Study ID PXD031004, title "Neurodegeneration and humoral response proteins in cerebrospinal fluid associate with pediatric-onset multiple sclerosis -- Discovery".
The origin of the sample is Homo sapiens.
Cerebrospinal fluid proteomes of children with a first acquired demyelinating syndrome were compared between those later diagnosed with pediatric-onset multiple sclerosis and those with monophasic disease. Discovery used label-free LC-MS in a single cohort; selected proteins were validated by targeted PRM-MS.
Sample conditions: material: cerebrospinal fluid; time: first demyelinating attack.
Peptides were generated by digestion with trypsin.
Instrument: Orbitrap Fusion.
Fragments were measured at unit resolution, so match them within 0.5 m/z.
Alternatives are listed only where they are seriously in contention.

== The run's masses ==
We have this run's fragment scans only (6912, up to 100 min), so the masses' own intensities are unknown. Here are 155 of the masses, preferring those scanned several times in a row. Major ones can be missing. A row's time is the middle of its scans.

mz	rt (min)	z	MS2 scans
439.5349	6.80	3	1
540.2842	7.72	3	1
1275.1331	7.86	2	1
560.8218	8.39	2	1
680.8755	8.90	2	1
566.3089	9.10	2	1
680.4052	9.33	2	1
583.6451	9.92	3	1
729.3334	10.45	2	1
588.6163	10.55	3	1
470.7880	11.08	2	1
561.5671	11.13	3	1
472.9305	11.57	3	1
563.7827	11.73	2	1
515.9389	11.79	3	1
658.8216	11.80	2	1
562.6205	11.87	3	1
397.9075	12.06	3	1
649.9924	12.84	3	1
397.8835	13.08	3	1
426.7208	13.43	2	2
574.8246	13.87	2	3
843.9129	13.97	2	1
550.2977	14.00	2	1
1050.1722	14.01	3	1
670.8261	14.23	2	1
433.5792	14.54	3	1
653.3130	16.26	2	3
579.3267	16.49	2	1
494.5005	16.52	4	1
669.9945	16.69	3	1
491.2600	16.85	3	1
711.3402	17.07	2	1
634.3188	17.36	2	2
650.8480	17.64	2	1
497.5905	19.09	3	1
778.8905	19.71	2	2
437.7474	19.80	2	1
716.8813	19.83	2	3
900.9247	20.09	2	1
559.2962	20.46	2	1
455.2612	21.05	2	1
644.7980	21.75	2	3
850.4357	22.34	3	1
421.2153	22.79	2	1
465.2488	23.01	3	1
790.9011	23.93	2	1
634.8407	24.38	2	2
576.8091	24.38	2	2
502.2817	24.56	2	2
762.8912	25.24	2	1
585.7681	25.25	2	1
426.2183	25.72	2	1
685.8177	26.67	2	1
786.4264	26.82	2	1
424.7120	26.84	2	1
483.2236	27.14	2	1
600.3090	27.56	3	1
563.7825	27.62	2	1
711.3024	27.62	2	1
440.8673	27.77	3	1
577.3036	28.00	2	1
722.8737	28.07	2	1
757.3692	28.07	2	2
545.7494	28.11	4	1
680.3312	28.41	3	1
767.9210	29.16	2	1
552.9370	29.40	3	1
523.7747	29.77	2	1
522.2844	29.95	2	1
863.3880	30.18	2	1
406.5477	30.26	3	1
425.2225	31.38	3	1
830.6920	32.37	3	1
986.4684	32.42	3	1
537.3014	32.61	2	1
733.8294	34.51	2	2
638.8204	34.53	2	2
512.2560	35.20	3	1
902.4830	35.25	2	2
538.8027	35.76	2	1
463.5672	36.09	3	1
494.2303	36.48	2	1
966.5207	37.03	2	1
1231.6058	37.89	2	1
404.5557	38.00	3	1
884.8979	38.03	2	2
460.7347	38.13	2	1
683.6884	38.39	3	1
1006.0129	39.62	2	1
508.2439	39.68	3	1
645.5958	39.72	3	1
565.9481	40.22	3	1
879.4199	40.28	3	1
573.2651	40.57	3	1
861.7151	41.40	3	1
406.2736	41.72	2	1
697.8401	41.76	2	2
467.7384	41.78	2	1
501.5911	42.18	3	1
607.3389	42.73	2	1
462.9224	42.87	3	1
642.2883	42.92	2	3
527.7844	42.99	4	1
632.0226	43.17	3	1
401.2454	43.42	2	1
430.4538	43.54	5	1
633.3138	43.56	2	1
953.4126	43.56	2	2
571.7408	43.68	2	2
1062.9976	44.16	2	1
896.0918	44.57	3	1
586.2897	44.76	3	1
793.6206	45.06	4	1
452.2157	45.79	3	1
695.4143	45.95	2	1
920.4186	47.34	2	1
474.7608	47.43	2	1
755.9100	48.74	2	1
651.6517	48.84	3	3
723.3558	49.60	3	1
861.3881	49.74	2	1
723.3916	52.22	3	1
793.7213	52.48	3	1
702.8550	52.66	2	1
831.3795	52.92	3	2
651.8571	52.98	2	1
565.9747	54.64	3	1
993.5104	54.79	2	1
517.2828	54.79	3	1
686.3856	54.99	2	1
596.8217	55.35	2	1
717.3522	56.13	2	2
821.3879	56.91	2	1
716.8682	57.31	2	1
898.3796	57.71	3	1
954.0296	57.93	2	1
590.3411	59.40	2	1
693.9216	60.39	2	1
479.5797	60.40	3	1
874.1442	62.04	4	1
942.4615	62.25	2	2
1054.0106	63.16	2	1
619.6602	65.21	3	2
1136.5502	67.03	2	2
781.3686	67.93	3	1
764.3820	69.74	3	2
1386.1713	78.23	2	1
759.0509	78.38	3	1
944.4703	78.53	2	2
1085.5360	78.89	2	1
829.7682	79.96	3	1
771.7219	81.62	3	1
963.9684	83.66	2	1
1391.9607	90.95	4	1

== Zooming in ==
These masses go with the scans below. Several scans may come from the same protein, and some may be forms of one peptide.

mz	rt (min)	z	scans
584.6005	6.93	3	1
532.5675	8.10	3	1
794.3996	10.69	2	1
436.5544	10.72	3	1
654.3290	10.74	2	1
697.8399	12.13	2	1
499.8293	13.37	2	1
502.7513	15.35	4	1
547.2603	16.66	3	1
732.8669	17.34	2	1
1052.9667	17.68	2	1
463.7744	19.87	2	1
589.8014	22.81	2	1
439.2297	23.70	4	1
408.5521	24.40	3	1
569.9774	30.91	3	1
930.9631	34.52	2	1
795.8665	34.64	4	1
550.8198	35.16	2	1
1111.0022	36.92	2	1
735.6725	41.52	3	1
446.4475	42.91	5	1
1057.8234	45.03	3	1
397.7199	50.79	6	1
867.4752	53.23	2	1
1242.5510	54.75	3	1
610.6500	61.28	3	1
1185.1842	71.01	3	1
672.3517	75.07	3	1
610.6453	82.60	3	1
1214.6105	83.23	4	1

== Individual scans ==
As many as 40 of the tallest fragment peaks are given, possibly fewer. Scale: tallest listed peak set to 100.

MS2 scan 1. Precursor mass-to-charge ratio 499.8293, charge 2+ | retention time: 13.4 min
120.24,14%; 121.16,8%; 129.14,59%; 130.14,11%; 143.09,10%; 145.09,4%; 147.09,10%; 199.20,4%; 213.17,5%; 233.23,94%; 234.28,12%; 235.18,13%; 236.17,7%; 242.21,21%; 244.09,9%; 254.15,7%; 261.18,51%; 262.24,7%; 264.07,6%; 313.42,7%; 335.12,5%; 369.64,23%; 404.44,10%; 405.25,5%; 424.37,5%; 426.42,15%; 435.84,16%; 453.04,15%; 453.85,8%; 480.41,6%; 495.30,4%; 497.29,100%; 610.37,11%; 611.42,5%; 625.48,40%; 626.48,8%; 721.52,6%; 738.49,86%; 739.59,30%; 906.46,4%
Peak annotations: y1-H2O 129.14, y1 147.09, a2 233.23, y2 244.09, b2 261.18, y5²⁺ 313.42, y7²⁺ 426.42, y4-NH3 480.41, y4 497.29, y5 625.48, y5 iso1 626.48, y6-NH3 721.52, y6 738.49, y6 iso1 739.59
Best match: FILKPRPK (confidence 99%)
Protein: Disintegrin and metalloproteinase domain-containing protein 22 (ADAM22, Q9P0K1)

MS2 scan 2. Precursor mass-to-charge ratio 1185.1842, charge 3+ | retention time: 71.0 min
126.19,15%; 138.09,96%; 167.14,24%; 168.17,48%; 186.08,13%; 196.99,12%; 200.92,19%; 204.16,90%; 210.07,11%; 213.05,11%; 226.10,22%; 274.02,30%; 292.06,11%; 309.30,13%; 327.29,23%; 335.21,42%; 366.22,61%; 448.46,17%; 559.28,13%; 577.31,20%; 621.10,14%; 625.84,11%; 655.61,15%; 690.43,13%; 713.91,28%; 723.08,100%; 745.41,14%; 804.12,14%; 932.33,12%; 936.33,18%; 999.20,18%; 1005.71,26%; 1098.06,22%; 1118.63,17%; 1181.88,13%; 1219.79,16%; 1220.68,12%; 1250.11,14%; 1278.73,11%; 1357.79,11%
Peak annotations: y3²⁺ 168.17, y3 335.21, y4 448.46, b11²⁺ or y5-H2O 559.28, y5 577.31, y6 690.43, y13²⁺ 723.08, b7 745.41, b17²⁺ 932.33, y9 1005.71, y10 1118.63, y11 1219.79, y11 iso1 1220.68
Best match: KEAEGTEEGGEEEDDEEMDPQTIDSLIELSTK (confidence 90%)
Protein: Neurosecretory protein VGF (VGF, O15240)

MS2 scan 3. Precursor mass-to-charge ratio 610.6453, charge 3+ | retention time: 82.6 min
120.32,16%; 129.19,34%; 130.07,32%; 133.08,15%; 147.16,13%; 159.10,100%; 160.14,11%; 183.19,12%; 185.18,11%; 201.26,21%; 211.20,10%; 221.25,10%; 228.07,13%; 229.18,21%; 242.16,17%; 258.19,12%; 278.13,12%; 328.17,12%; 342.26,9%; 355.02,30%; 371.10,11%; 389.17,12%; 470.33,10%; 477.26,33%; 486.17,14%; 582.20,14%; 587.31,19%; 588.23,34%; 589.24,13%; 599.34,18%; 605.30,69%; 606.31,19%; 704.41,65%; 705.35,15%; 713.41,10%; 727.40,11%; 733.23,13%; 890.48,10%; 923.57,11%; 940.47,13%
Peak annotations: y1-H2O 129.19, y1 147.16, imm W 159.10, b2-H2O 211.20, b2 229.18, y2 278.13, b3 342.26, y3-NH3 389.17, b4 470.33, y4 477.26, y5-H2O 587.31, b5 599.34, y5 605.30, y5 iso1 606.31, y6 704.41, y6 iso1 705.35, y7 890.48, b8 940.47
Best match: LDLQEINNWVQAQMK (confidence 99%)
Protein: Pigment epithelium-derived factor (SERPINF1, P36955)

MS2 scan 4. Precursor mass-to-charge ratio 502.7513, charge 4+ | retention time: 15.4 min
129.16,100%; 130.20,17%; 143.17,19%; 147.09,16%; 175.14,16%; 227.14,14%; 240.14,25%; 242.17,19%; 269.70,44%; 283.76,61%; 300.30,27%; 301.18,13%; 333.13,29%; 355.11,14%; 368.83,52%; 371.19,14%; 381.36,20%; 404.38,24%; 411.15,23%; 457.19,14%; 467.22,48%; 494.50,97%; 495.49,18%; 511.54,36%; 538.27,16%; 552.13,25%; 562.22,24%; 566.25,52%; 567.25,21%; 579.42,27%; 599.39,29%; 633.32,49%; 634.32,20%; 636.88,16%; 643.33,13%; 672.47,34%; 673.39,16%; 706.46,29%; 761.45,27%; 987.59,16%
Peak annotations: y1 175.14, b4²⁺ 283.76, b5²⁺ 333.13, b6²⁺ 368.83, y6²⁺ 381.36, b7²⁺ 404.38, b3-H2O 411.15, y8²⁺ 494.50, b9²⁺ 511.54, a4 538.27, y9²⁺ 552.13, y4 562.22, b4 566.25, b4 iso1 567.25, y5 633.32, y5 iso1 634.32, y11²⁺ 636.88, y12²⁺ 672.47, y6 761.45, y8 987.59
Best match: HYQHVAAVDPEKAQQMR (confidence 99%)
Protein: Amyloid beta precursor like protein 1 (APLP1, P51693)

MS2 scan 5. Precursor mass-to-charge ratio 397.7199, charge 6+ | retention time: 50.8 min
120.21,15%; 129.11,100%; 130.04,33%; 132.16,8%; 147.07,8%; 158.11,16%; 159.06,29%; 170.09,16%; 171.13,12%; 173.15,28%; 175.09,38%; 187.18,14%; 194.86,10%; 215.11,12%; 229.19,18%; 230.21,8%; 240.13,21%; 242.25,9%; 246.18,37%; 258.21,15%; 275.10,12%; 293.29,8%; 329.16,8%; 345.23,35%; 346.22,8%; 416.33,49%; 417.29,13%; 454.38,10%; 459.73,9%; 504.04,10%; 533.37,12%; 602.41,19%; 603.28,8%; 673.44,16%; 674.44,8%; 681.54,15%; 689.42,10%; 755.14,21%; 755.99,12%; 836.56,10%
Peak annotations: y1-H2O 129.11, y1 147.07, y2-NH3 258.21, y2 275.10, y3-NH3 329.16, y5 504.04
Best match: APRVIPAASLGGPGPYRDTSAAQK at M+1 (confidence 30%)

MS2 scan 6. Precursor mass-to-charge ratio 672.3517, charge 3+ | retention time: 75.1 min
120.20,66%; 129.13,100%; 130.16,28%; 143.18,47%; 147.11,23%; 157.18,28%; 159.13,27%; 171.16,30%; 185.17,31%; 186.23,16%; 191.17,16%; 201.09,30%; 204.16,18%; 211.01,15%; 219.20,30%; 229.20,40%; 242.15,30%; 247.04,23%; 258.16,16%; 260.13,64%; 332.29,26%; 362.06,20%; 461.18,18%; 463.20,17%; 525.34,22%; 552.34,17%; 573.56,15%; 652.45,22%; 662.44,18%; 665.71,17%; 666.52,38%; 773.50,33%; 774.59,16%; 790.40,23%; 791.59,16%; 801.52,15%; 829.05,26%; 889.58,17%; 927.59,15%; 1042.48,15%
Against scan 3, the neutral mass is about 185.12 Da heavier. Recurring here: scan 3's b2 and y1. Moved by the same mass: that scan's y2 to 463.20 (y4 here), y4 to 662.44 (y6 here), y5 to 790.40 (y7 here), y6 to 889.58 (y8 here).
Peak annotations: y1-H2O 129.13, y1 147.11, imm W 159.13, a2 201.09, y2 204.16, b2 229.20, y3 332.29, y4 463.20, y11²⁺ 652.45, y6 662.44, parent-H2O³⁺ 666.52, y13²⁺ 773.50, y7 790.40, y8 889.58
Best match: LDLQEINNWVQAQMKGK (confidence 99%)
Protein: Pigment epithelium-derived factor (SERPINF1, P36955)

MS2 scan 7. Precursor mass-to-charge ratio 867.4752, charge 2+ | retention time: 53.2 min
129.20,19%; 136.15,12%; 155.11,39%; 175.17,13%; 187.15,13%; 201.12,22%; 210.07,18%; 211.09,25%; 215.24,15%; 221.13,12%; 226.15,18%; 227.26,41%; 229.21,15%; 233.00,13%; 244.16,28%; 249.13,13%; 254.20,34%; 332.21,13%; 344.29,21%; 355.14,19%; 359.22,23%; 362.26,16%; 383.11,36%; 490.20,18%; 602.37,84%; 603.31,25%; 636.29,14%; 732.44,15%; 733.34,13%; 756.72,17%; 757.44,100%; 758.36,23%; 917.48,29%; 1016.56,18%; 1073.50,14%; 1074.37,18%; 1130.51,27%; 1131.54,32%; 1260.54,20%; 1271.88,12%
Peak annotations: a2 201.12, b2-H2O 211.09, b2 229.21, b3 344.29, y8 917.48, y9 1016.56
Best match: DIDNIFVKSLQSVQK (confidence 75%)
Protein: Probable tubulin polyglutamylase TTLL9 (TTLL9, Q3SXZ7), if the peptide is right

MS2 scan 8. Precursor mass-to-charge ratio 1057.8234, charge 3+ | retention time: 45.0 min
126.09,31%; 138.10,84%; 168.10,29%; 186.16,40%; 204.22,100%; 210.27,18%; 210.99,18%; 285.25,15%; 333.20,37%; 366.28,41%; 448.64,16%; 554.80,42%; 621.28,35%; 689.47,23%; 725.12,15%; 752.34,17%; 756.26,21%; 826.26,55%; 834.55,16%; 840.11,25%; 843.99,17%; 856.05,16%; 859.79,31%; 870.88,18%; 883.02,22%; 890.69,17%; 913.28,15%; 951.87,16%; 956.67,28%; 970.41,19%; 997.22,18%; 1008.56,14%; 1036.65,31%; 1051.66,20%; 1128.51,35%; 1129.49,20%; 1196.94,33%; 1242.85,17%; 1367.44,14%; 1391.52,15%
Peak annotations: b2 285.25, y2 333.20, b7²⁺ 448.64, b9²⁺ or y15³⁺ 554.80, y11²⁺ 621.28, b12-H2O²⁺ 689.47, y13²⁺ 752.34, b13²⁺ 756.26, y8 956.67, y18²⁺ 997.22, y10 1128.51, y10 iso1 1129.49
Best match: HFDM[Oxidation]PHDIVASEDGTVYIGDAHTNTVWK (confidence 90%)
Protein: Peptidyl-glycine alpha-amidating monooxygenase (PAM, P19021)

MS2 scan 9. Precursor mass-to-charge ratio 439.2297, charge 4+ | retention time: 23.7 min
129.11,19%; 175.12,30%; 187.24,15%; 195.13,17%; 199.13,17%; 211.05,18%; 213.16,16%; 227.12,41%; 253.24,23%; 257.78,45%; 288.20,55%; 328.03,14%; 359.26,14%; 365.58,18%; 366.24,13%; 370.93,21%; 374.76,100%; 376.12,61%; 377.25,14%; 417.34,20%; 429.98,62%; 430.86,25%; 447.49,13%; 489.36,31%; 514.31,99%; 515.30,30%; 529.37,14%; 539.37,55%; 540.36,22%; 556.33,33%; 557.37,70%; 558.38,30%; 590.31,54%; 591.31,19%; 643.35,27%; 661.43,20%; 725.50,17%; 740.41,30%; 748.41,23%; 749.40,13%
Peak annotations: y1 175.12, y4²⁺ 257.78, y2 288.20, y6²⁺ 370.93, y3 417.34, y4 514.31, y4 iso1 515.30, b5 or b10²⁺ 556.33, y5 643.35, y6 740.41
Best match: KVEQAVETEPEPELR (confidence 99%)
Protein: Apolipoprotein E (APOE, P02649)

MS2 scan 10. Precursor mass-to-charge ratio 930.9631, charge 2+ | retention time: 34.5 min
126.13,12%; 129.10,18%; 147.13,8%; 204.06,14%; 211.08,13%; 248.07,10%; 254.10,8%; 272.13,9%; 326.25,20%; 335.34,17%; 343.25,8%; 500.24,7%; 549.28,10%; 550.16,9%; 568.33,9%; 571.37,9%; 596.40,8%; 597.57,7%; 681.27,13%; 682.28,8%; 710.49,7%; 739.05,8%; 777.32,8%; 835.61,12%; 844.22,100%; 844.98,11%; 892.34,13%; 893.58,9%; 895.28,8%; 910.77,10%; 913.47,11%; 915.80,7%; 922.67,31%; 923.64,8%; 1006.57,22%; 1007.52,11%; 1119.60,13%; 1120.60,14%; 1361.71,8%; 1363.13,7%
Peak annotations: y1-H2O 129.10, y2 248.07, b3-H2O 254.10, b3 272.13, y3 335.34, b5 500.24, y5 549.28, b6-H2O 596.40, y12²⁺ 681.27, y13²⁺ 739.05, y15²⁺ 844.22, y8 892.34, y9 1006.57, y9 iso1 1007.52, y10 1119.60, y12 1361.71
Best match: SSPLDNKLNVEDVDSTK (confidence 99%)
Protein: Secretogranin-3 (SCG3, Q8WXD2)

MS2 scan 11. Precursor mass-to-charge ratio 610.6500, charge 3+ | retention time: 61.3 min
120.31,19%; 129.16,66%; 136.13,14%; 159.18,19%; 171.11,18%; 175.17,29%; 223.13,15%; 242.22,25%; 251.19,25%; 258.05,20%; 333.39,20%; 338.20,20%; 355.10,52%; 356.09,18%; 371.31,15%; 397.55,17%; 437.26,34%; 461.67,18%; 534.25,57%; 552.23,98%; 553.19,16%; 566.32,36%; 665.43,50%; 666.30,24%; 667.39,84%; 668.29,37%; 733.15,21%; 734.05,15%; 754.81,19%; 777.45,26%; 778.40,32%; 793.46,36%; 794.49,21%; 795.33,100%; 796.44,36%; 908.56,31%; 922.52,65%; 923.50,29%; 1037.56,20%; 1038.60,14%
Peak annotations: imm Y 136.13, y1 175.17, a2 223.13, b2 251.19, b6²⁺ 333.39, y2 338.20, b7²⁺ 397.55, y3 437.26, b8²⁺ 461.67, b5 552.23, b5 iso1 553.19, y4 566.32, b6 665.43, b6 iso1 666.30, y5 667.39, y5 iso1 668.29, y12²⁺ 733.15, y6-H2O 777.45, y6-NH3 778.40, b7 793.46, b7 iso1 794.49, y6 795.33, y6 iso1 796.44, y7 908.56, b8 922.52, b8 iso1 923.50, y8 1037.56, y8 iso1 1038.60
Best match: HLDSVLQQ[Deamidated]LQTEVYR (confidence 80%) / HLDSVLQ[Deamidated]QLQTEVYR (confidence 15%)
Positional isomers that this scan does not fully resolve.
Protein: Insulin-like growth factor-binding protein 6 (IGFBP6, P24592)

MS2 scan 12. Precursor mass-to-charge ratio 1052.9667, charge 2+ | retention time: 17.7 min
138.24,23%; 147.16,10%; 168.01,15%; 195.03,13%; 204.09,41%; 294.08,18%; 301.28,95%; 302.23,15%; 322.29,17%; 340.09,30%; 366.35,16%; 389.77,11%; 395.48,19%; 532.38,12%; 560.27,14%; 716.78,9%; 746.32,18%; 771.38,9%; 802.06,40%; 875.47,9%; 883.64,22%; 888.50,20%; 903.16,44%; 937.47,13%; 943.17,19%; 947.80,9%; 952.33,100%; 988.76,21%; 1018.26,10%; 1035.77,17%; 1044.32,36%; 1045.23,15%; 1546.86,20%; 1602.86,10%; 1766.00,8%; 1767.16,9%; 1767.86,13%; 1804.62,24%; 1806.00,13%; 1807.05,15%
Peak annotations: y1 147.16, y2 204.09, y3 301.28, b3 340.09, a5 532.38, b5 560.27, b7 746.32, b8 875.47, y16²⁺ 883.64, b16²⁺ 903.16, y17²⁺ 952.33, parent-H2O²⁺ 1044.32, b16 1804.62
Best match: MAHGYGEESEEERGLEPGK (confidence 90%)
Protein: Secretogranin-1 (CHGB, P05060)

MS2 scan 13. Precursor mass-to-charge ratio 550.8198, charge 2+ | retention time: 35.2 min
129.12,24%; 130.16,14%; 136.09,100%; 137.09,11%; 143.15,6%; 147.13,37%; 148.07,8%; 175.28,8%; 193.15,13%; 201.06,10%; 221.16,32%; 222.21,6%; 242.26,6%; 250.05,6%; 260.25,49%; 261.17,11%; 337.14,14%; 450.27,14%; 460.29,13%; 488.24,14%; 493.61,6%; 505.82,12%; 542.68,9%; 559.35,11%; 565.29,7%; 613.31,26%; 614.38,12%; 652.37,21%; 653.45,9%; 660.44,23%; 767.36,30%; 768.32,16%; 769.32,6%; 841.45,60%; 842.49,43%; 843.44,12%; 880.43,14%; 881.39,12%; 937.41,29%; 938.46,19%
Peak annotations: y1-H2O 129.12, y1 147.13, y4 488.24, b5 613.31, b5 iso1 614.38, y7 842.49, y7 iso1 843.44, b8-NH3 937.41, b8-NH3 iso1 938.46
Best match: EQ[Deamidated]IKLLNNK (confidence 60%) / EELLELARK (confidence 10%) / KMPVAGGKANK (confidence 5%)
The evidence is split between these peptides.
Protein: Keratin, type II cytoskeletal 4 (KRT4, P19013) (or a close relative), a common contaminant, if the peptide is right

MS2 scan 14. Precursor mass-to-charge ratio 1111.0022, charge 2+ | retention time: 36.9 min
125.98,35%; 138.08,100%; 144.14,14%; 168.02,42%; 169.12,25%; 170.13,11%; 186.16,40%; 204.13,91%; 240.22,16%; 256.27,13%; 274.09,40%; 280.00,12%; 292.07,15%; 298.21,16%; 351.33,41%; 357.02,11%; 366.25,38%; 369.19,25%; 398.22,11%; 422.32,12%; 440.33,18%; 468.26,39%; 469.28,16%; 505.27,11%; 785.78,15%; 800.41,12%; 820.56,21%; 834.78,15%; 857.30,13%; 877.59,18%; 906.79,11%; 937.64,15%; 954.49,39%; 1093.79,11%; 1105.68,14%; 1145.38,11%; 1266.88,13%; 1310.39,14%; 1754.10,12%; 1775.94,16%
Peak annotations: b3 298.21, y3 351.33, b4 369.19, a5 440.33, b5 468.26, b5 iso1 469.28, y15²⁺ 785.78, b9 820.56, y17²⁺ 877.59
Best match: EAPAVPSAPPSYEEATSGEGM[Oxidation]K (confidence 90%)
Protein: Protein lifeguard 2 (FAIM2, Q9BWQ8)

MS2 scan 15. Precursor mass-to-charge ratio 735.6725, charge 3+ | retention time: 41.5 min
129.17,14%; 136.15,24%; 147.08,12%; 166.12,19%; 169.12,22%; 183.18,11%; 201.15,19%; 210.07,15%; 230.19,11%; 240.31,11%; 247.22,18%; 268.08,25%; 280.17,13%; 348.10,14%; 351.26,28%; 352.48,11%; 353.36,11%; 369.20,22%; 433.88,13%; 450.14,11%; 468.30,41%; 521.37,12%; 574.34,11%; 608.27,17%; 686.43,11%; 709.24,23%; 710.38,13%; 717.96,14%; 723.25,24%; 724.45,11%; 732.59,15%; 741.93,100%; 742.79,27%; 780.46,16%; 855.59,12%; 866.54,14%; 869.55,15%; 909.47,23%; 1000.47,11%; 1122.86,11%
Against scan 14, this peptide measures about 15.99 Da lighter. Shared peaks include scan 14's b4 and b5. Moved by the same mass, divided by the ion's charge: that scan's y17²⁺ to 869.55.
Peak annotations: y1-H2O 129.17, imm Y 136.15, y1 147.08, b2-H2O 183.18, b2 201.15, b3-H2O 280.17, b4-H2O 351.26, b4 369.20, b5 468.30, y5 521.37, y6 608.27, y7 709.24, y7 iso1 710.38, y14²⁺ 741.93, y8 780.46, y17²⁺ 869.55, y9 909.47
Best match: EAPAVPSAPPSYEEATSGEGMK (confidence 90%)
Protein: Protein lifeguard 2 (FAIM2, Q9BWQ8)

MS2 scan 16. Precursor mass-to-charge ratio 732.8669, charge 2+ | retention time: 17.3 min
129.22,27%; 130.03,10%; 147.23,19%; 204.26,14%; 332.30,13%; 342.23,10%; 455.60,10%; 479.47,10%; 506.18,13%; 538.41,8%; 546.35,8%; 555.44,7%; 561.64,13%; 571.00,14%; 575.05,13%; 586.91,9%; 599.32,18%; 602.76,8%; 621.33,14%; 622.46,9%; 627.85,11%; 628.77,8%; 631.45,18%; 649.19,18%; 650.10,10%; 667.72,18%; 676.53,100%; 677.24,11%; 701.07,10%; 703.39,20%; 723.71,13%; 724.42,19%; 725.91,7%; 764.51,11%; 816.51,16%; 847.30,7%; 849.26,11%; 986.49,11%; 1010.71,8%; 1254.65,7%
Peak annotations: y1-H2O 129.22, y1 147.23, y2 204.26, y3 332.30, y4 479.47, y9²⁺ 506.18, y5-NH3 599.32, y11²⁺ 627.85, b6-H2O or b11²⁺ 631.45, b6 649.19, y12²⁺ 676.53, y6 703.39, parent-H2O²⁺ 723.71, y7 816.51, b8 849.26, b9 986.49, y9 1010.71, y11 1254.65
Best match: IPN[Deamidated]EGHISHFQGK (confidence 90%)
Protein: Neural cell adhesion molecule L1-like protein (CHL1, O00533)

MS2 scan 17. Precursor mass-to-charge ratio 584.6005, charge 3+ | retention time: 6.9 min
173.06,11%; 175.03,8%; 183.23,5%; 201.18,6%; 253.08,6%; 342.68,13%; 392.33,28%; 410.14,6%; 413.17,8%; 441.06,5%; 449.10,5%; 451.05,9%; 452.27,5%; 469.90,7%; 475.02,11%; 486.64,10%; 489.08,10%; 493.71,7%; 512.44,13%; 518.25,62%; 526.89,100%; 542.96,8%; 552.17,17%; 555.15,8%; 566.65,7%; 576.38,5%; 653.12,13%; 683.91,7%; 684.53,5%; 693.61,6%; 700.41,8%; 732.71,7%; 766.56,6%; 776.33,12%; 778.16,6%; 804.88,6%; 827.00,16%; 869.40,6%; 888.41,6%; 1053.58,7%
Peak annotations: a2 173.06, y1 175.03, b2 201.18, y5²⁺ 342.68, y6²⁺ 392.33, y12³⁺ 489.08, y9²⁺ 526.89, y4 555.15, y11²⁺ 653.12, b6 700.41, y12²⁺ 732.71, y13²⁺ 776.33, y14²⁺ 827.00
Best match: VTSC[Carbamidomethyl]HDPGDVEHSRR (confidence 99%)
Protein: Seizure protein 6 homolog (SEZ6, Q53EL9)

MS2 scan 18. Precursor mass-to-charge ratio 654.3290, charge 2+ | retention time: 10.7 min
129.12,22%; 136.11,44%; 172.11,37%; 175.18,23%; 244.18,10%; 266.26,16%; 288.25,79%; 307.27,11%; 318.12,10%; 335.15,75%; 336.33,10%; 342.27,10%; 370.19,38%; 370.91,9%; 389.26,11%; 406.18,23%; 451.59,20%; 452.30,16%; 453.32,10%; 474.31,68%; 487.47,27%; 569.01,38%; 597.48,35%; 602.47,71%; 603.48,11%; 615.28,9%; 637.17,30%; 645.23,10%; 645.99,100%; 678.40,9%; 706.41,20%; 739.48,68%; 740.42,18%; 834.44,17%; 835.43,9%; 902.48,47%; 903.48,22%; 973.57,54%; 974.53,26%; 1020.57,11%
Peak annotations: imm Y 136.11, b2 172.11, y1 175.18, y2 288.25, a3 307.27, b3-NH3 318.12, b3 335.15, y6²⁺ 370.19, b4-NH3 389.26, b4 406.18, y4 474.31, y8²⁺ 487.47, y9²⁺ 569.01, y10²⁺ 597.48, y5 602.47, y5 iso1 603.48, parent-H2O²⁺ 645.23, b6 706.41, y6 739.48, y6 iso1 740.42, b7 834.44, b7 iso1 835.43, y7 902.48, y7 iso1 903.48, y8 973.57, y8 iso1 974.53, b9 1020.57
Best match: NGYAYHKGELR (confidence 99%)
Protein: Contactin-1 (CNTN1, Q12860)

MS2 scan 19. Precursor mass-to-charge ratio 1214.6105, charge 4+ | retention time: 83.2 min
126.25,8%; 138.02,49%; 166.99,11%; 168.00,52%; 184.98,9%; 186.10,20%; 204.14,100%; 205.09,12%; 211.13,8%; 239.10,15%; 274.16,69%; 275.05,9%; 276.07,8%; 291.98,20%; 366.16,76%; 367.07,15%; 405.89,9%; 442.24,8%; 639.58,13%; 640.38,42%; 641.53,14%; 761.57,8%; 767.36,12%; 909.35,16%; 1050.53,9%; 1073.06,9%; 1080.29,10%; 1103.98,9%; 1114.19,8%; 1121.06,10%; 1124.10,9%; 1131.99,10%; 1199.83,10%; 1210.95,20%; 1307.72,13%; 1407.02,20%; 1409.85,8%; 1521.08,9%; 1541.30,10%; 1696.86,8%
Peak annotations: -
Best match: no reliable match

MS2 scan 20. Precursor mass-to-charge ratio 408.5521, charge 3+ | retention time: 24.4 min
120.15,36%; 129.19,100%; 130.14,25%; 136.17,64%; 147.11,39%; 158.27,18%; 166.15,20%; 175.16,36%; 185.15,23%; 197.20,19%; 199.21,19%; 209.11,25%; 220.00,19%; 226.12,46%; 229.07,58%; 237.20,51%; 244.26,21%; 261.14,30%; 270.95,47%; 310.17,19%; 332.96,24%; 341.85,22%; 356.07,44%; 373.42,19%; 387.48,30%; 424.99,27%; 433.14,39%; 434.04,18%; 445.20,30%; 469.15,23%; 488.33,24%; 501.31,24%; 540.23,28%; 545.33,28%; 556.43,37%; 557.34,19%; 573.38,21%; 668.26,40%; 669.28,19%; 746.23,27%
Peak annotations: imm F 120.15, imm Y 136.17, y1 147.11, b2-NH3 209.11, b2 226.12, y2 261.14, y4 445.20, b4 488.33, y5 573.38
Best match: KPFDYQALNK (confidence 98%)
Protein: Protocadherin Fat 2 (FAT2, Q9NYQ8)

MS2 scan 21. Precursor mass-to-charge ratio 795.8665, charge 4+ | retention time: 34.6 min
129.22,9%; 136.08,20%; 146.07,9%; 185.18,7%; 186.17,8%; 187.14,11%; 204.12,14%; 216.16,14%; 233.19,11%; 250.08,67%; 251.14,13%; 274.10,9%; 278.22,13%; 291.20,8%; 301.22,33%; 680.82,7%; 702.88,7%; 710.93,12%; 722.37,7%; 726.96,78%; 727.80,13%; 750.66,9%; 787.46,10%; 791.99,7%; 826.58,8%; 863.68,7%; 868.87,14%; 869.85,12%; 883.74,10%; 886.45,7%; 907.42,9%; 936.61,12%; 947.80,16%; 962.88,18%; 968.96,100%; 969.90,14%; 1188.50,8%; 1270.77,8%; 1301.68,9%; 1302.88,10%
Relative to scan 12, this peptide measures about 1075.52 Da heavier. Recurring here: scan 12's y2, y3 and y16²⁺.
Peak annotations: y1-H2O 129.22, imm Y 136.08, y2-H2O 186.17, y2-NH3 187.14, y2 204.12, a2 250.08, b2 278.22, y3 301.22, y12²⁺ 680.82, y20³⁺ 750.66, y22³⁺ 826.58, y16²⁺ 883.74, y24³⁺ 907.42
Best match: NYPSLELDKM[Oxidation]AHGYGEESEEERGLEPGK (confidence 90%)
Protein: Secretogranin-1 (CHGB, P05060)

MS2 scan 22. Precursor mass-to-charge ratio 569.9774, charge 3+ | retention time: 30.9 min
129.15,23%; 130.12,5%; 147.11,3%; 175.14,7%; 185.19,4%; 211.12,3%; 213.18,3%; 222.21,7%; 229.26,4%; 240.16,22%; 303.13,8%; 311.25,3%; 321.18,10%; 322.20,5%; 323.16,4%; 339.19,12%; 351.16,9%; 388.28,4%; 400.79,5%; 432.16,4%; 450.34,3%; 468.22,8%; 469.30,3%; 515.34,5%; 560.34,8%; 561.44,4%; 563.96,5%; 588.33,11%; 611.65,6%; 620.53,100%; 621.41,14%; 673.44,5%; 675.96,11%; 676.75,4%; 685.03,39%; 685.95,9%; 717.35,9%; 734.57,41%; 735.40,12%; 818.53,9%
Peak annotations: -
Best match: not identified

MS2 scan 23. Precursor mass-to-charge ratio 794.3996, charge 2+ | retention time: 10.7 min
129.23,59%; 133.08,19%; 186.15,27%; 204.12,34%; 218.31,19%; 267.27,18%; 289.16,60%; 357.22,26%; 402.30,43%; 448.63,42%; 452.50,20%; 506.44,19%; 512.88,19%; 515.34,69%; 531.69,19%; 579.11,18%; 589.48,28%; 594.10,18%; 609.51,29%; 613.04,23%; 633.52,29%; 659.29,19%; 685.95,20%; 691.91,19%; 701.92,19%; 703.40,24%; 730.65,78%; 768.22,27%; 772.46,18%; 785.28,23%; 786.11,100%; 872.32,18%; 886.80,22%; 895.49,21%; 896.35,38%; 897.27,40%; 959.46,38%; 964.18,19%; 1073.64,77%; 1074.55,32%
Peak annotations: y1-H2O 129.23, b2 186.15, b3 289.16, b4 402.30, y4 or b5 515.34, y10²⁺ 594.10, y12²⁺ 701.92, parent-H2O²⁺ 785.28, y8 959.46, y9 1073.64, y9 iso1 1074.55
Best match: GQCIINSNKDDRPK (confidence 99%)
Protein: Afamin (AFM, P43652)

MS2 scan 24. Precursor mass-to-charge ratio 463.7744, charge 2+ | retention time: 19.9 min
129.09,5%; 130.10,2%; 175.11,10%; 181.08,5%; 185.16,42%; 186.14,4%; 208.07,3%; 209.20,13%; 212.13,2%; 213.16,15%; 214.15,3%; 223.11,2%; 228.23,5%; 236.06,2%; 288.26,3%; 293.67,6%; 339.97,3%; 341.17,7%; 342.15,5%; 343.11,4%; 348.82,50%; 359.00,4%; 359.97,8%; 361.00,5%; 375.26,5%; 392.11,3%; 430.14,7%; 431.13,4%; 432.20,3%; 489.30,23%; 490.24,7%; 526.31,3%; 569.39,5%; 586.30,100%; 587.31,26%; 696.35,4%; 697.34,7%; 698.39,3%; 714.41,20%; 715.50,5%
Peak annotations: y1 175.11, b2-H2O 212.13, b2-NH3 213.16, y5 569.39, y6 697.34, y6 iso1 698.39
Best match: TQKPLSPR (confidence 80%) / KIVASSHGK (confidence 15%)
The evidence is split between these peptides.

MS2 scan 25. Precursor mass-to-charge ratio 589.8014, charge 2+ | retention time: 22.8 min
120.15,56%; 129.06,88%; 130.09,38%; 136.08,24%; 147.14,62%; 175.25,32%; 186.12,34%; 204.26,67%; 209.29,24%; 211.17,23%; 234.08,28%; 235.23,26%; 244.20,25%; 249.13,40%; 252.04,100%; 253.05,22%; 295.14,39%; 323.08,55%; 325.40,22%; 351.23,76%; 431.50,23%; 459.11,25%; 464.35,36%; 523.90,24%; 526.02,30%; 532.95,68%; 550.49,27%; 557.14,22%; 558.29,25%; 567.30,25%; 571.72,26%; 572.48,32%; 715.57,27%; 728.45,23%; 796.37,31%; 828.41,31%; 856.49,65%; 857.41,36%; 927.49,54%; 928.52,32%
Peak annotations: imm F 120.15, y1-H2O 129.06, imm Y 136.08, y1 147.14, y2-H2O 186.12, y2 204.26, b3-H2O 234.08, b3 252.04, a4 295.14, b4 323.08, y3 351.23, y4 464.35, y10-H2O²⁺ 523.90, y10²⁺ 532.95, y6 728.45, b9 828.41, y8 856.49, y8 iso1 857.41, y9 927.49, y9 iso1 928.52
Best match: GGHAGATYIFGK (confidence 99%)
Protein: Neurexin-3-beta (NRXN3, Q9HDB5)

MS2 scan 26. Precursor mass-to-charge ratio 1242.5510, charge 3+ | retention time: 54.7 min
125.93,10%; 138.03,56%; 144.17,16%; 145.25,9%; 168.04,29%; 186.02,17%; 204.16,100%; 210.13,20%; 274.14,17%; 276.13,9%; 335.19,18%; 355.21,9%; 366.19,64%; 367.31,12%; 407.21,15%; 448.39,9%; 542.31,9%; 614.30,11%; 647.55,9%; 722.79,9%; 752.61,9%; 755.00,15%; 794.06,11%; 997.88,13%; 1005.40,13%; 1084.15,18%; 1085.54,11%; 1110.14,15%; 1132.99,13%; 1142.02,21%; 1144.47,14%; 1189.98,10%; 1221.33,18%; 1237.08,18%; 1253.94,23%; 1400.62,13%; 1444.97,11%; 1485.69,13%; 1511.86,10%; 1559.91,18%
Against scan 2, this peptide measures about 172.10 Da heavier. The peaks in common include scan 2's y3, y3²⁺, y4 and y9.
Peak annotations: y3²⁺ 168.04, y3 335.19, y4 448.39, b5 614.30, y9 1005.40, b19²⁺ 1084.15, b11 1144.47, b21²⁺ 1189.98, b22²⁺ 1253.94, y13 1444.97, y14 1559.91
Best match: RKEAEGTEEGGEEEDDEEM[Oxidation]DPQTIDSLIELSTK (confidence 90%)
Protein: Neurosecretory protein VGF (VGF, O15240)

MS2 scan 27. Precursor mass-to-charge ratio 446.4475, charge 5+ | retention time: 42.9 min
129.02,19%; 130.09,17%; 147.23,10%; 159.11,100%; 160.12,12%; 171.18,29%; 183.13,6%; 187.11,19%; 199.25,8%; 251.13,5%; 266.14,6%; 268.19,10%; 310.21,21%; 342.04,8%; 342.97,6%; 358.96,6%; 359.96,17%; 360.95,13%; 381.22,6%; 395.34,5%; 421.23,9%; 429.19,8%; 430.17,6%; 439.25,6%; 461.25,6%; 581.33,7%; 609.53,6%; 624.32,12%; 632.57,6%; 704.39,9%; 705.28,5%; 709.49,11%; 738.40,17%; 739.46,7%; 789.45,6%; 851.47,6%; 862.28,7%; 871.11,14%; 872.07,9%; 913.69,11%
Peak annotations: y1 147.23, imm W 159.11, a2 171.18, b2 199.25, b3-H2O 268.19, y2 310.21, y3-H2O 421.23, y3 439.25, b6-H2O 581.33, y5 624.32, y11²⁺ 709.49, y6 738.40, y6 iso1 739.46, y7 851.47, y15-H2O²⁺ 913.69
Best match: VVSVLTVLHQDWLNGKEYK (confidence 90%)
Protein: Immunoglobulin gamma-1 heavy chain (P0DOX5) (or a close relative)

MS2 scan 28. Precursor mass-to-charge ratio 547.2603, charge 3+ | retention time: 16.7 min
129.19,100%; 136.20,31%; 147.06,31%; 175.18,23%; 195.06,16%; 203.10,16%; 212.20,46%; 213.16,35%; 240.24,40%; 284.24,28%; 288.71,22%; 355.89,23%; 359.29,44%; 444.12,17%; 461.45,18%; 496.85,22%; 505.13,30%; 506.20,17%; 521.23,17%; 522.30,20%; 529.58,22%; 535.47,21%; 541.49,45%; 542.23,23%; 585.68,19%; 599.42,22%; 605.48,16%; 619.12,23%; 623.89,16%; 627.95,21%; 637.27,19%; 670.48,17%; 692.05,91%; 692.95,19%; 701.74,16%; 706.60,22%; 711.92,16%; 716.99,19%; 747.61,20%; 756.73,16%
Peak annotations: y1 147.06, b3²⁺ 195.06, parent-H2O³⁺ 541.49, y11²⁺ 692.05, b12²⁺ or y12-H2O²⁺ 747.61, y12²⁺ 756.73
Best match: KEMEERMSLEETK (confidence 99%)
Protein: G protein pathway suppressor 2 (GPS2, Q13227)

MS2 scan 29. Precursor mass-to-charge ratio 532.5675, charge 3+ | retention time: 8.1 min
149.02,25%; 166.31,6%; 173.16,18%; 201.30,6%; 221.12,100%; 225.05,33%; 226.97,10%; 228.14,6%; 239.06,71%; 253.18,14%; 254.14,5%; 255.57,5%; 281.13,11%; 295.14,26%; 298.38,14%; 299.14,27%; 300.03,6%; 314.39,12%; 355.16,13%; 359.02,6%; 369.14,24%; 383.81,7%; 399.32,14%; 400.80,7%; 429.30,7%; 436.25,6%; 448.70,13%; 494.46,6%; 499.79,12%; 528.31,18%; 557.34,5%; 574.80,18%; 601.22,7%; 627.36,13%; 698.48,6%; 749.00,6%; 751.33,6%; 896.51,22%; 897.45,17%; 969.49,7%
Compared with scan 17, the neutral mass is about 156.10 Da lighter. Recurring here: that scan's b2. Shifted by that mass, divided by the ion's charge: that scan's y4 to 399.32 (y3 here), y6²⁺ to 314.39 (y5²⁺ here), y9²⁺ to 448.70 (y8²⁺ here), y11²⁺ to 574.80 (y10²⁺ here), y13²⁺ to 698.48 (y12²⁺ here).
Peak annotations: a2 173.16, b2 201.30, b4²⁺ 225.05, y5²⁺ 314.39, y10³⁺ 383.81, y3 399.32, y8²⁺ 448.70, y13³⁺ 499.79, y4 528.31, a5 557.34, y10²⁺ 574.80, y5 627.36, y12²⁺ 698.48, y13²⁺ 749.00, y8 896.51, b9 969.49
Best match: VTSC[Carbamidomethyl]HDPGDVEHSR (confidence 99%)
Protein: Seizure protein 6 homolog (SEZ6, Q53EL9)

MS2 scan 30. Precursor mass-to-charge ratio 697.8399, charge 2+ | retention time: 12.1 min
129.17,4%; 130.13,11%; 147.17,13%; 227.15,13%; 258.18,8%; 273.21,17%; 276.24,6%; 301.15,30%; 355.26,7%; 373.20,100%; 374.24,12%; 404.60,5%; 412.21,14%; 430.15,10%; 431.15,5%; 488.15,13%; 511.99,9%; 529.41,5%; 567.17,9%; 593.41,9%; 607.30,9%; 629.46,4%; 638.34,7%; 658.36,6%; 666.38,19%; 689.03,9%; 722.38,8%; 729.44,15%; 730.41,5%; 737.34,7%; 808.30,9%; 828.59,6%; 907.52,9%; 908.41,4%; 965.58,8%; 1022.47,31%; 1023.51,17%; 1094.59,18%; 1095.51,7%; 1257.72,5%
Peak annotations: y1-H2O 129.17, y1-NH3 130.13, y1 147.17, y2-H2O 258.18, a2 273.21, y2 276.24, b2 301.15, y3-H2O 355.26, y3 373.20, y3 iso1 374.24, b3-H2O 412.21, b3 430.15, y4 488.15, b9²⁺ 511.99, b4 567.17, y11²⁺ 629.46, a5 638.34, y6 658.36, b5 666.38, parent-H2O²⁺ 689.03, y7 729.44, y7 iso1 730.41, b6 737.34, b7 808.30, y8 828.59, b8 907.52, b8 iso1 908.41, y9 965.58, b9 1022.47, b9 iso1 1023.51, y10 1094.59, y10 iso1 1095.51, y11 1257.72
Best match: HYQ[Deamidated]HVAAVDPEK (confidence 99%)
Protein: Amyloid beta precursor like protein 1 (APLP1, P51693)

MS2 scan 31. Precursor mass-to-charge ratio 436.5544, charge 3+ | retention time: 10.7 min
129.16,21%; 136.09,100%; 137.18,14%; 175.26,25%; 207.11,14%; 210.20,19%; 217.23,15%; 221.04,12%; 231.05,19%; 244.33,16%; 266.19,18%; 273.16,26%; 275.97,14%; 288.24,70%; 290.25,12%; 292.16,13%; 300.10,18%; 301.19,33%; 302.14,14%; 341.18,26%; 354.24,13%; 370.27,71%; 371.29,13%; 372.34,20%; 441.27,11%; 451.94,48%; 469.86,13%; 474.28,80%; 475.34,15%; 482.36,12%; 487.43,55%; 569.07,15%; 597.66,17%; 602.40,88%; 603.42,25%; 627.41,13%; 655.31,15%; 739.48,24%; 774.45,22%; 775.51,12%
Same neutral mass as scan 18, at another charge and at about the same time. Recurring here: that scan's y2, y4, y5, y6, y6²⁺, y8²⁺, y9²⁺ and y10²⁺.
Peak annotations: imm Y 136.09, y1 175.26, y2 288.24, b9³⁺ 341.18, y6²⁺ 370.27, y7²⁺ 451.94, y4 474.28, y4 iso1 475.34, y8²⁺ 487.43, y9²⁺ 569.07, y10²⁺ 597.66, y5 602.40, y5 iso1 603.42, y6 739.48
Best match: NGYAYHKGELR (confidence 99%)
Protein: Contactin-1 (CNTN1, Q12860)

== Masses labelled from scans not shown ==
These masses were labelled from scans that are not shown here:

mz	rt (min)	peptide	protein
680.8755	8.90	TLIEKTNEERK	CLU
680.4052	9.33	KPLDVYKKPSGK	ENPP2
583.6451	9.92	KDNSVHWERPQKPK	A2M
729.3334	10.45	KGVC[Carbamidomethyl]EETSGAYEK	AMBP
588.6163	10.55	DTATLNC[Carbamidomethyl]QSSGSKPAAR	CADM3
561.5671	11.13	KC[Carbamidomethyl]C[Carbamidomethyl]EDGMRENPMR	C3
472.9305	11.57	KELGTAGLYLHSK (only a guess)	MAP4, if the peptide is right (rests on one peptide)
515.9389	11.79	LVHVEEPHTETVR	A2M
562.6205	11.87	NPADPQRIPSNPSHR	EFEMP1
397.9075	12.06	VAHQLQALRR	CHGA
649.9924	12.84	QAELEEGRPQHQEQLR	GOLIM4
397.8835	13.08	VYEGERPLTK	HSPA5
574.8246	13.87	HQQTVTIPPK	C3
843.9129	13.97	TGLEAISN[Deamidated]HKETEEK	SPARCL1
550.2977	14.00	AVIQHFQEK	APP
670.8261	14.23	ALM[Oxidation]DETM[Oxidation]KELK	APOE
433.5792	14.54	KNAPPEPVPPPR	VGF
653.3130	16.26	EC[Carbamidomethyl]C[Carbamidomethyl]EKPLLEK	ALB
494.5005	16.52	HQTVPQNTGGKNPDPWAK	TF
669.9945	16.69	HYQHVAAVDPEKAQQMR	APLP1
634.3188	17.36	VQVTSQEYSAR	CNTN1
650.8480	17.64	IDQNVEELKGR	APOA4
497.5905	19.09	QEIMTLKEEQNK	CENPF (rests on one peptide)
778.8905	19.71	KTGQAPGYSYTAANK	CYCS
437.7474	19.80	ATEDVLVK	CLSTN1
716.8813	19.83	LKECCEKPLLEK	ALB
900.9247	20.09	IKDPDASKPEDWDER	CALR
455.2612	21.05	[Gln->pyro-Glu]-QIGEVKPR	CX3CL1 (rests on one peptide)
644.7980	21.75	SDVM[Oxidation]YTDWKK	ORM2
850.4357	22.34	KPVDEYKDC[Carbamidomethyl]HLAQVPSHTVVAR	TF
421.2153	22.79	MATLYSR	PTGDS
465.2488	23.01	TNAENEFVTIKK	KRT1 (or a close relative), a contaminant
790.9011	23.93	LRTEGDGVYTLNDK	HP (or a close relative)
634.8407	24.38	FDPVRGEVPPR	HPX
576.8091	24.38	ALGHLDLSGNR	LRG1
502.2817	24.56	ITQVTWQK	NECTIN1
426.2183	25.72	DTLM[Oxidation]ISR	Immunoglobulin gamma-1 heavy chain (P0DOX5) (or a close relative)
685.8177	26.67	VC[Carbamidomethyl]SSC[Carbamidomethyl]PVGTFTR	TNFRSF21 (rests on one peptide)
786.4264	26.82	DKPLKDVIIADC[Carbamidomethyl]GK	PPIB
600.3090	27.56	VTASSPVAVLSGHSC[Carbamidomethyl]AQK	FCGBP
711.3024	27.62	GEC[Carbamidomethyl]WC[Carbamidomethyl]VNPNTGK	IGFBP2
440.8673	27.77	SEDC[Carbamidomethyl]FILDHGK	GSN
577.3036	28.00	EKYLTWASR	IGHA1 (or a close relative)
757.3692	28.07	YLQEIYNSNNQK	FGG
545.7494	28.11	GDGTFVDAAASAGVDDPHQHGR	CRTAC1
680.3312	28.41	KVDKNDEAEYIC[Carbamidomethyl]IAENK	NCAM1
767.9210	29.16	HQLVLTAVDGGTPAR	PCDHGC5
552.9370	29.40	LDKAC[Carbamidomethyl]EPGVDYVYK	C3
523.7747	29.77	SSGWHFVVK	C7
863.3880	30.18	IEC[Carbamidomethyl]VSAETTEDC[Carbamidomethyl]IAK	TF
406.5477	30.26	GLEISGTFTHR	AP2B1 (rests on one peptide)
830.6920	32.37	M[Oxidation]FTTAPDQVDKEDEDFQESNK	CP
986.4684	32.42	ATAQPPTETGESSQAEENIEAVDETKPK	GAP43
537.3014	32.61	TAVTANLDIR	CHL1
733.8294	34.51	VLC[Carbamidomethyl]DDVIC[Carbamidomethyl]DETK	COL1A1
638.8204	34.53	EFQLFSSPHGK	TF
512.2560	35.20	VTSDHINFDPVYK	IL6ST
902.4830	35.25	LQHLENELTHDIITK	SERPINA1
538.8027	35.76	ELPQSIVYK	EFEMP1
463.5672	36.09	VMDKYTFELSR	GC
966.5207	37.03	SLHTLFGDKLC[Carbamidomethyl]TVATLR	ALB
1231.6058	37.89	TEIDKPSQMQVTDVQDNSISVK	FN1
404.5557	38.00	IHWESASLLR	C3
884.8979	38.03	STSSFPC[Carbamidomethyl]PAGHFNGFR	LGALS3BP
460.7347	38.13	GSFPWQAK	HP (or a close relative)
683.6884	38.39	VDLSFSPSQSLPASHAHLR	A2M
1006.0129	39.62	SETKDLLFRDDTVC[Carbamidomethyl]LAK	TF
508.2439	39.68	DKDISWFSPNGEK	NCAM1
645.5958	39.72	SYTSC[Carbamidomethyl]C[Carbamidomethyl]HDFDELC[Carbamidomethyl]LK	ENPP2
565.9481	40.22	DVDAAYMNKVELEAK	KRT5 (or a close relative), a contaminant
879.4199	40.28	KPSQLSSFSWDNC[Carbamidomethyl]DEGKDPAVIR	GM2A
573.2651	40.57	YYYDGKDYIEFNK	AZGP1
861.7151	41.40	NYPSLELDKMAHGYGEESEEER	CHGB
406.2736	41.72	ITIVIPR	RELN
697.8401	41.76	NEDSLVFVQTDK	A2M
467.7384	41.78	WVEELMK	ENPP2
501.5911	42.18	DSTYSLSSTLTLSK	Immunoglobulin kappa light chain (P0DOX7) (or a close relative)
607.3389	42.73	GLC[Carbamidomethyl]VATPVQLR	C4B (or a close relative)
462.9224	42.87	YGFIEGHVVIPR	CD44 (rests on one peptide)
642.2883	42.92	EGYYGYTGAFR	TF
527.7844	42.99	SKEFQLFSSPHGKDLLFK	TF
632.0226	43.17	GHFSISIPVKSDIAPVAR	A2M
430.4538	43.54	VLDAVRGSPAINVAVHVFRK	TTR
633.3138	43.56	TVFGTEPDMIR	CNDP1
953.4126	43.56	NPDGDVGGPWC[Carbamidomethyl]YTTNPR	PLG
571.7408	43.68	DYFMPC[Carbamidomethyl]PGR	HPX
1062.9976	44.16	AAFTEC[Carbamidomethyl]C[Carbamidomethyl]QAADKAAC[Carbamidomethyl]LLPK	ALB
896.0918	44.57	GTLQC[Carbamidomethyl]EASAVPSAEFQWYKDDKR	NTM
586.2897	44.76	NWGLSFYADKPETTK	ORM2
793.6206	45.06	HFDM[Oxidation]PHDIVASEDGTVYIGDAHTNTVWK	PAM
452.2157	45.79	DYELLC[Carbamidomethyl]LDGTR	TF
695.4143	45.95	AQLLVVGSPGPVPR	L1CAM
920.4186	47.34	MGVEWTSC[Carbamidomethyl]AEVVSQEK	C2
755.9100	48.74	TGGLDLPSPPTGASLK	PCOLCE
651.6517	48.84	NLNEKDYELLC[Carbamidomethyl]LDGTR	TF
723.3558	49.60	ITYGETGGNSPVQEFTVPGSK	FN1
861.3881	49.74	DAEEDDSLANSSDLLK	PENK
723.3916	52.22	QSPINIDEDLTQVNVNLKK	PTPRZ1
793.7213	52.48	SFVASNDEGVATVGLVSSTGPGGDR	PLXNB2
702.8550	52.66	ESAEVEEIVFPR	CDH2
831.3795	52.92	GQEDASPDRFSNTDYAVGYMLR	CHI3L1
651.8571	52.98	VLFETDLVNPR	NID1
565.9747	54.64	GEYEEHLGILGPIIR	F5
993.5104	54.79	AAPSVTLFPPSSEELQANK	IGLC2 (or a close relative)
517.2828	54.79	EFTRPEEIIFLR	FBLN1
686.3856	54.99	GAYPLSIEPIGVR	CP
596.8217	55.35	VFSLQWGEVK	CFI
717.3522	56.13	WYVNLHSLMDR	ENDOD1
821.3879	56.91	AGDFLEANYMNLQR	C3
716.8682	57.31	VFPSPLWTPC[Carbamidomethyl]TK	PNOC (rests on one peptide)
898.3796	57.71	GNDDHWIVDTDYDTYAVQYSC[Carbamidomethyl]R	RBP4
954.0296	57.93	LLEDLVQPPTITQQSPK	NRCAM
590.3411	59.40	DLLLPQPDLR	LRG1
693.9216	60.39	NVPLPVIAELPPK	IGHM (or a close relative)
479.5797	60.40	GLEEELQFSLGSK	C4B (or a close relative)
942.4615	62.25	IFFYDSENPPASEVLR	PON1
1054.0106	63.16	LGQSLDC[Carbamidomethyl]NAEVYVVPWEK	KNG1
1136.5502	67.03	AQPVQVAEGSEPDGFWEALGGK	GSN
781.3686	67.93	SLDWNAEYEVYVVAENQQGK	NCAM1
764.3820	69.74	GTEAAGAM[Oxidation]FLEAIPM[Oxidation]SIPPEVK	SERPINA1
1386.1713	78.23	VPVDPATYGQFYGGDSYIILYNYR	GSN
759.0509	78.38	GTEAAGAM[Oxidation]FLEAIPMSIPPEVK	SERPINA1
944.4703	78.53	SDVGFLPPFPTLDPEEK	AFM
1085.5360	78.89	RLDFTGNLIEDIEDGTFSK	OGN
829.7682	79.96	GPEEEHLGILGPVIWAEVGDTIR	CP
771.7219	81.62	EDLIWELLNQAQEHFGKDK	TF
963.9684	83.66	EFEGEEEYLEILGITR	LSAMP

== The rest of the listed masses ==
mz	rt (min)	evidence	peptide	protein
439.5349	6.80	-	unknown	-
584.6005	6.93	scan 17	VTSC[Carbamidomethyl]HDPGDVEHSRR	SEZ6
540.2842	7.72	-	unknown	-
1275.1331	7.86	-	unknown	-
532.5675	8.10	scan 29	VTSC[Carbamidomethyl]HDPGDVEHSR	SEZ6
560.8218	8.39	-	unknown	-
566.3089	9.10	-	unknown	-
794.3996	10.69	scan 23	GQCIINSNKDDRPK	AFM
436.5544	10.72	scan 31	NGYAYHKGELR	CNTN1
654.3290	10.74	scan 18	NGYAYHKGELR	CNTN1
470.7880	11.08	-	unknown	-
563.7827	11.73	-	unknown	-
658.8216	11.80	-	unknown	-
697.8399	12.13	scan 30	HYQ[Deamidated]HVAAVDPEK	APLP1
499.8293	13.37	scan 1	FILKPRPK	ADAM22
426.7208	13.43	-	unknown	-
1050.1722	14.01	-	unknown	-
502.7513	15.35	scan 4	HYQHVAAVDPEKAQQMR	APLP1
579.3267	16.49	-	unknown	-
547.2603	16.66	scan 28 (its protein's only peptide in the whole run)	KEMEERMSLEETK	GPS2 (rests on one peptide)
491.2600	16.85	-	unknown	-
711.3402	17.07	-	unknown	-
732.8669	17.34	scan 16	IPN[Deamidated]EGHISHFQGK	CHL1
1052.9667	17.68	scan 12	MAHGYGEESEEERGLEPGK	CHGB
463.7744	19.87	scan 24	TQKPLSPR (uncertain)	-
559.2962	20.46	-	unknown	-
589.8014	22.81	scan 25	GGHAGATYIFGK	NRXN3
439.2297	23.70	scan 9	KVEQAVETEPEPELR	APOE
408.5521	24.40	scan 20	KPFDYQALNK	FAT2
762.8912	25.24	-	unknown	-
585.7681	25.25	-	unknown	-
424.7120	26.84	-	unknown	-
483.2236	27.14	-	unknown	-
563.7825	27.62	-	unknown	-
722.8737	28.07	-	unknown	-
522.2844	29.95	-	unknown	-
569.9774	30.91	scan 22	unknown	-
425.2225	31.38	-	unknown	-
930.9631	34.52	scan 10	SSPLDNKLNVEDVDSTK	SCG3
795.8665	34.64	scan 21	NYPSLELDKM[Oxidation]AHGYGEESEEERGLEPGK	CHGB
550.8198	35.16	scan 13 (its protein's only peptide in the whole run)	EQ[Deamidated]IKLLNNK (uncertain)	KRT4 (or a close relative), a contaminant, if the peptide is right (rests on one peptide)
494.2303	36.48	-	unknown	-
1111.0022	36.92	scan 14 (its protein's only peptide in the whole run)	EAPAVPSAPPSYEEATSGEGM[Oxidation]K	FAIM2 (rests on one peptide)
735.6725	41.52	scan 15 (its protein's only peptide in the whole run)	EAPAVPSAPPSYEEATSGEGMK	FAIM2 (rests on one peptide)
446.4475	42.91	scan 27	VVSVLTVLHQDWLNGKEYK	Immunoglobulin gamma-1 heavy chain (P0DOX5) (or a close relative)
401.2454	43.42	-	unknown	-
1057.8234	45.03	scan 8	HFDM[Oxidation]PHDIVASEDGTVYIGDAHTNTVWK	PAM
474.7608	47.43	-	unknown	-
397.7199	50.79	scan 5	APRVIPAASLGGPGPYRDTSAAQK at M+1 (only a guess)	-
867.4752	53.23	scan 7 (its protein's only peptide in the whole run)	DIDNIFVKSLQSVQK (uncertain)	TTLL9, if the peptide is right (rests on one peptide)
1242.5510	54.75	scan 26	RKEAEGTEEGGEEEDDEEM[Oxidation]DPQTIDSLIELSTK	VGF
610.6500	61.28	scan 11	HLDSVLQQ[Deamidated]LQTEVYR (site uncertain)	IGFBP6
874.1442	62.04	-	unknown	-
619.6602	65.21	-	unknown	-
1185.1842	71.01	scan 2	KEAEGTEEGGEEEDDEEMDPQTIDSLIELSTK	VGF
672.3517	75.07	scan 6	LDLQEINNWVQAQMKGK	SERPINF1
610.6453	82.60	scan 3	LDLQEINNWVQAQMK	SERPINF1
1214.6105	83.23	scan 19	unknown	-
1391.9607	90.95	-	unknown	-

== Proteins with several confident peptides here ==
- Scans 2 and 26: 2 peptides of Neurosecretory protein VGF (VGF, O15240). These scans cover residues 429-461 of its 615 residues.
- Scans 3 and 6: 2 peptides of Pigment epithelium-derived factor (SERPINF1, P36955). These scans cover residues 175-191 of its 418 residues.
- Scans 4 and 30: 2 peptides of Amyloid beta precursor like protein 1 (APLP1, P51693). These scans cover residues 430-446 of its 650 residues.
- Scans 12 and 21: 2 peptides of Secretogranin-1 (CHGB, P05060). These scans cover residues 388-415 of its 677 residues.
- Scans 17 and 29: 2 peptides of Seizure protein 6 homolog (SEZ6, Q53EL9). These scans cover residues 768-782 of its 994 residues.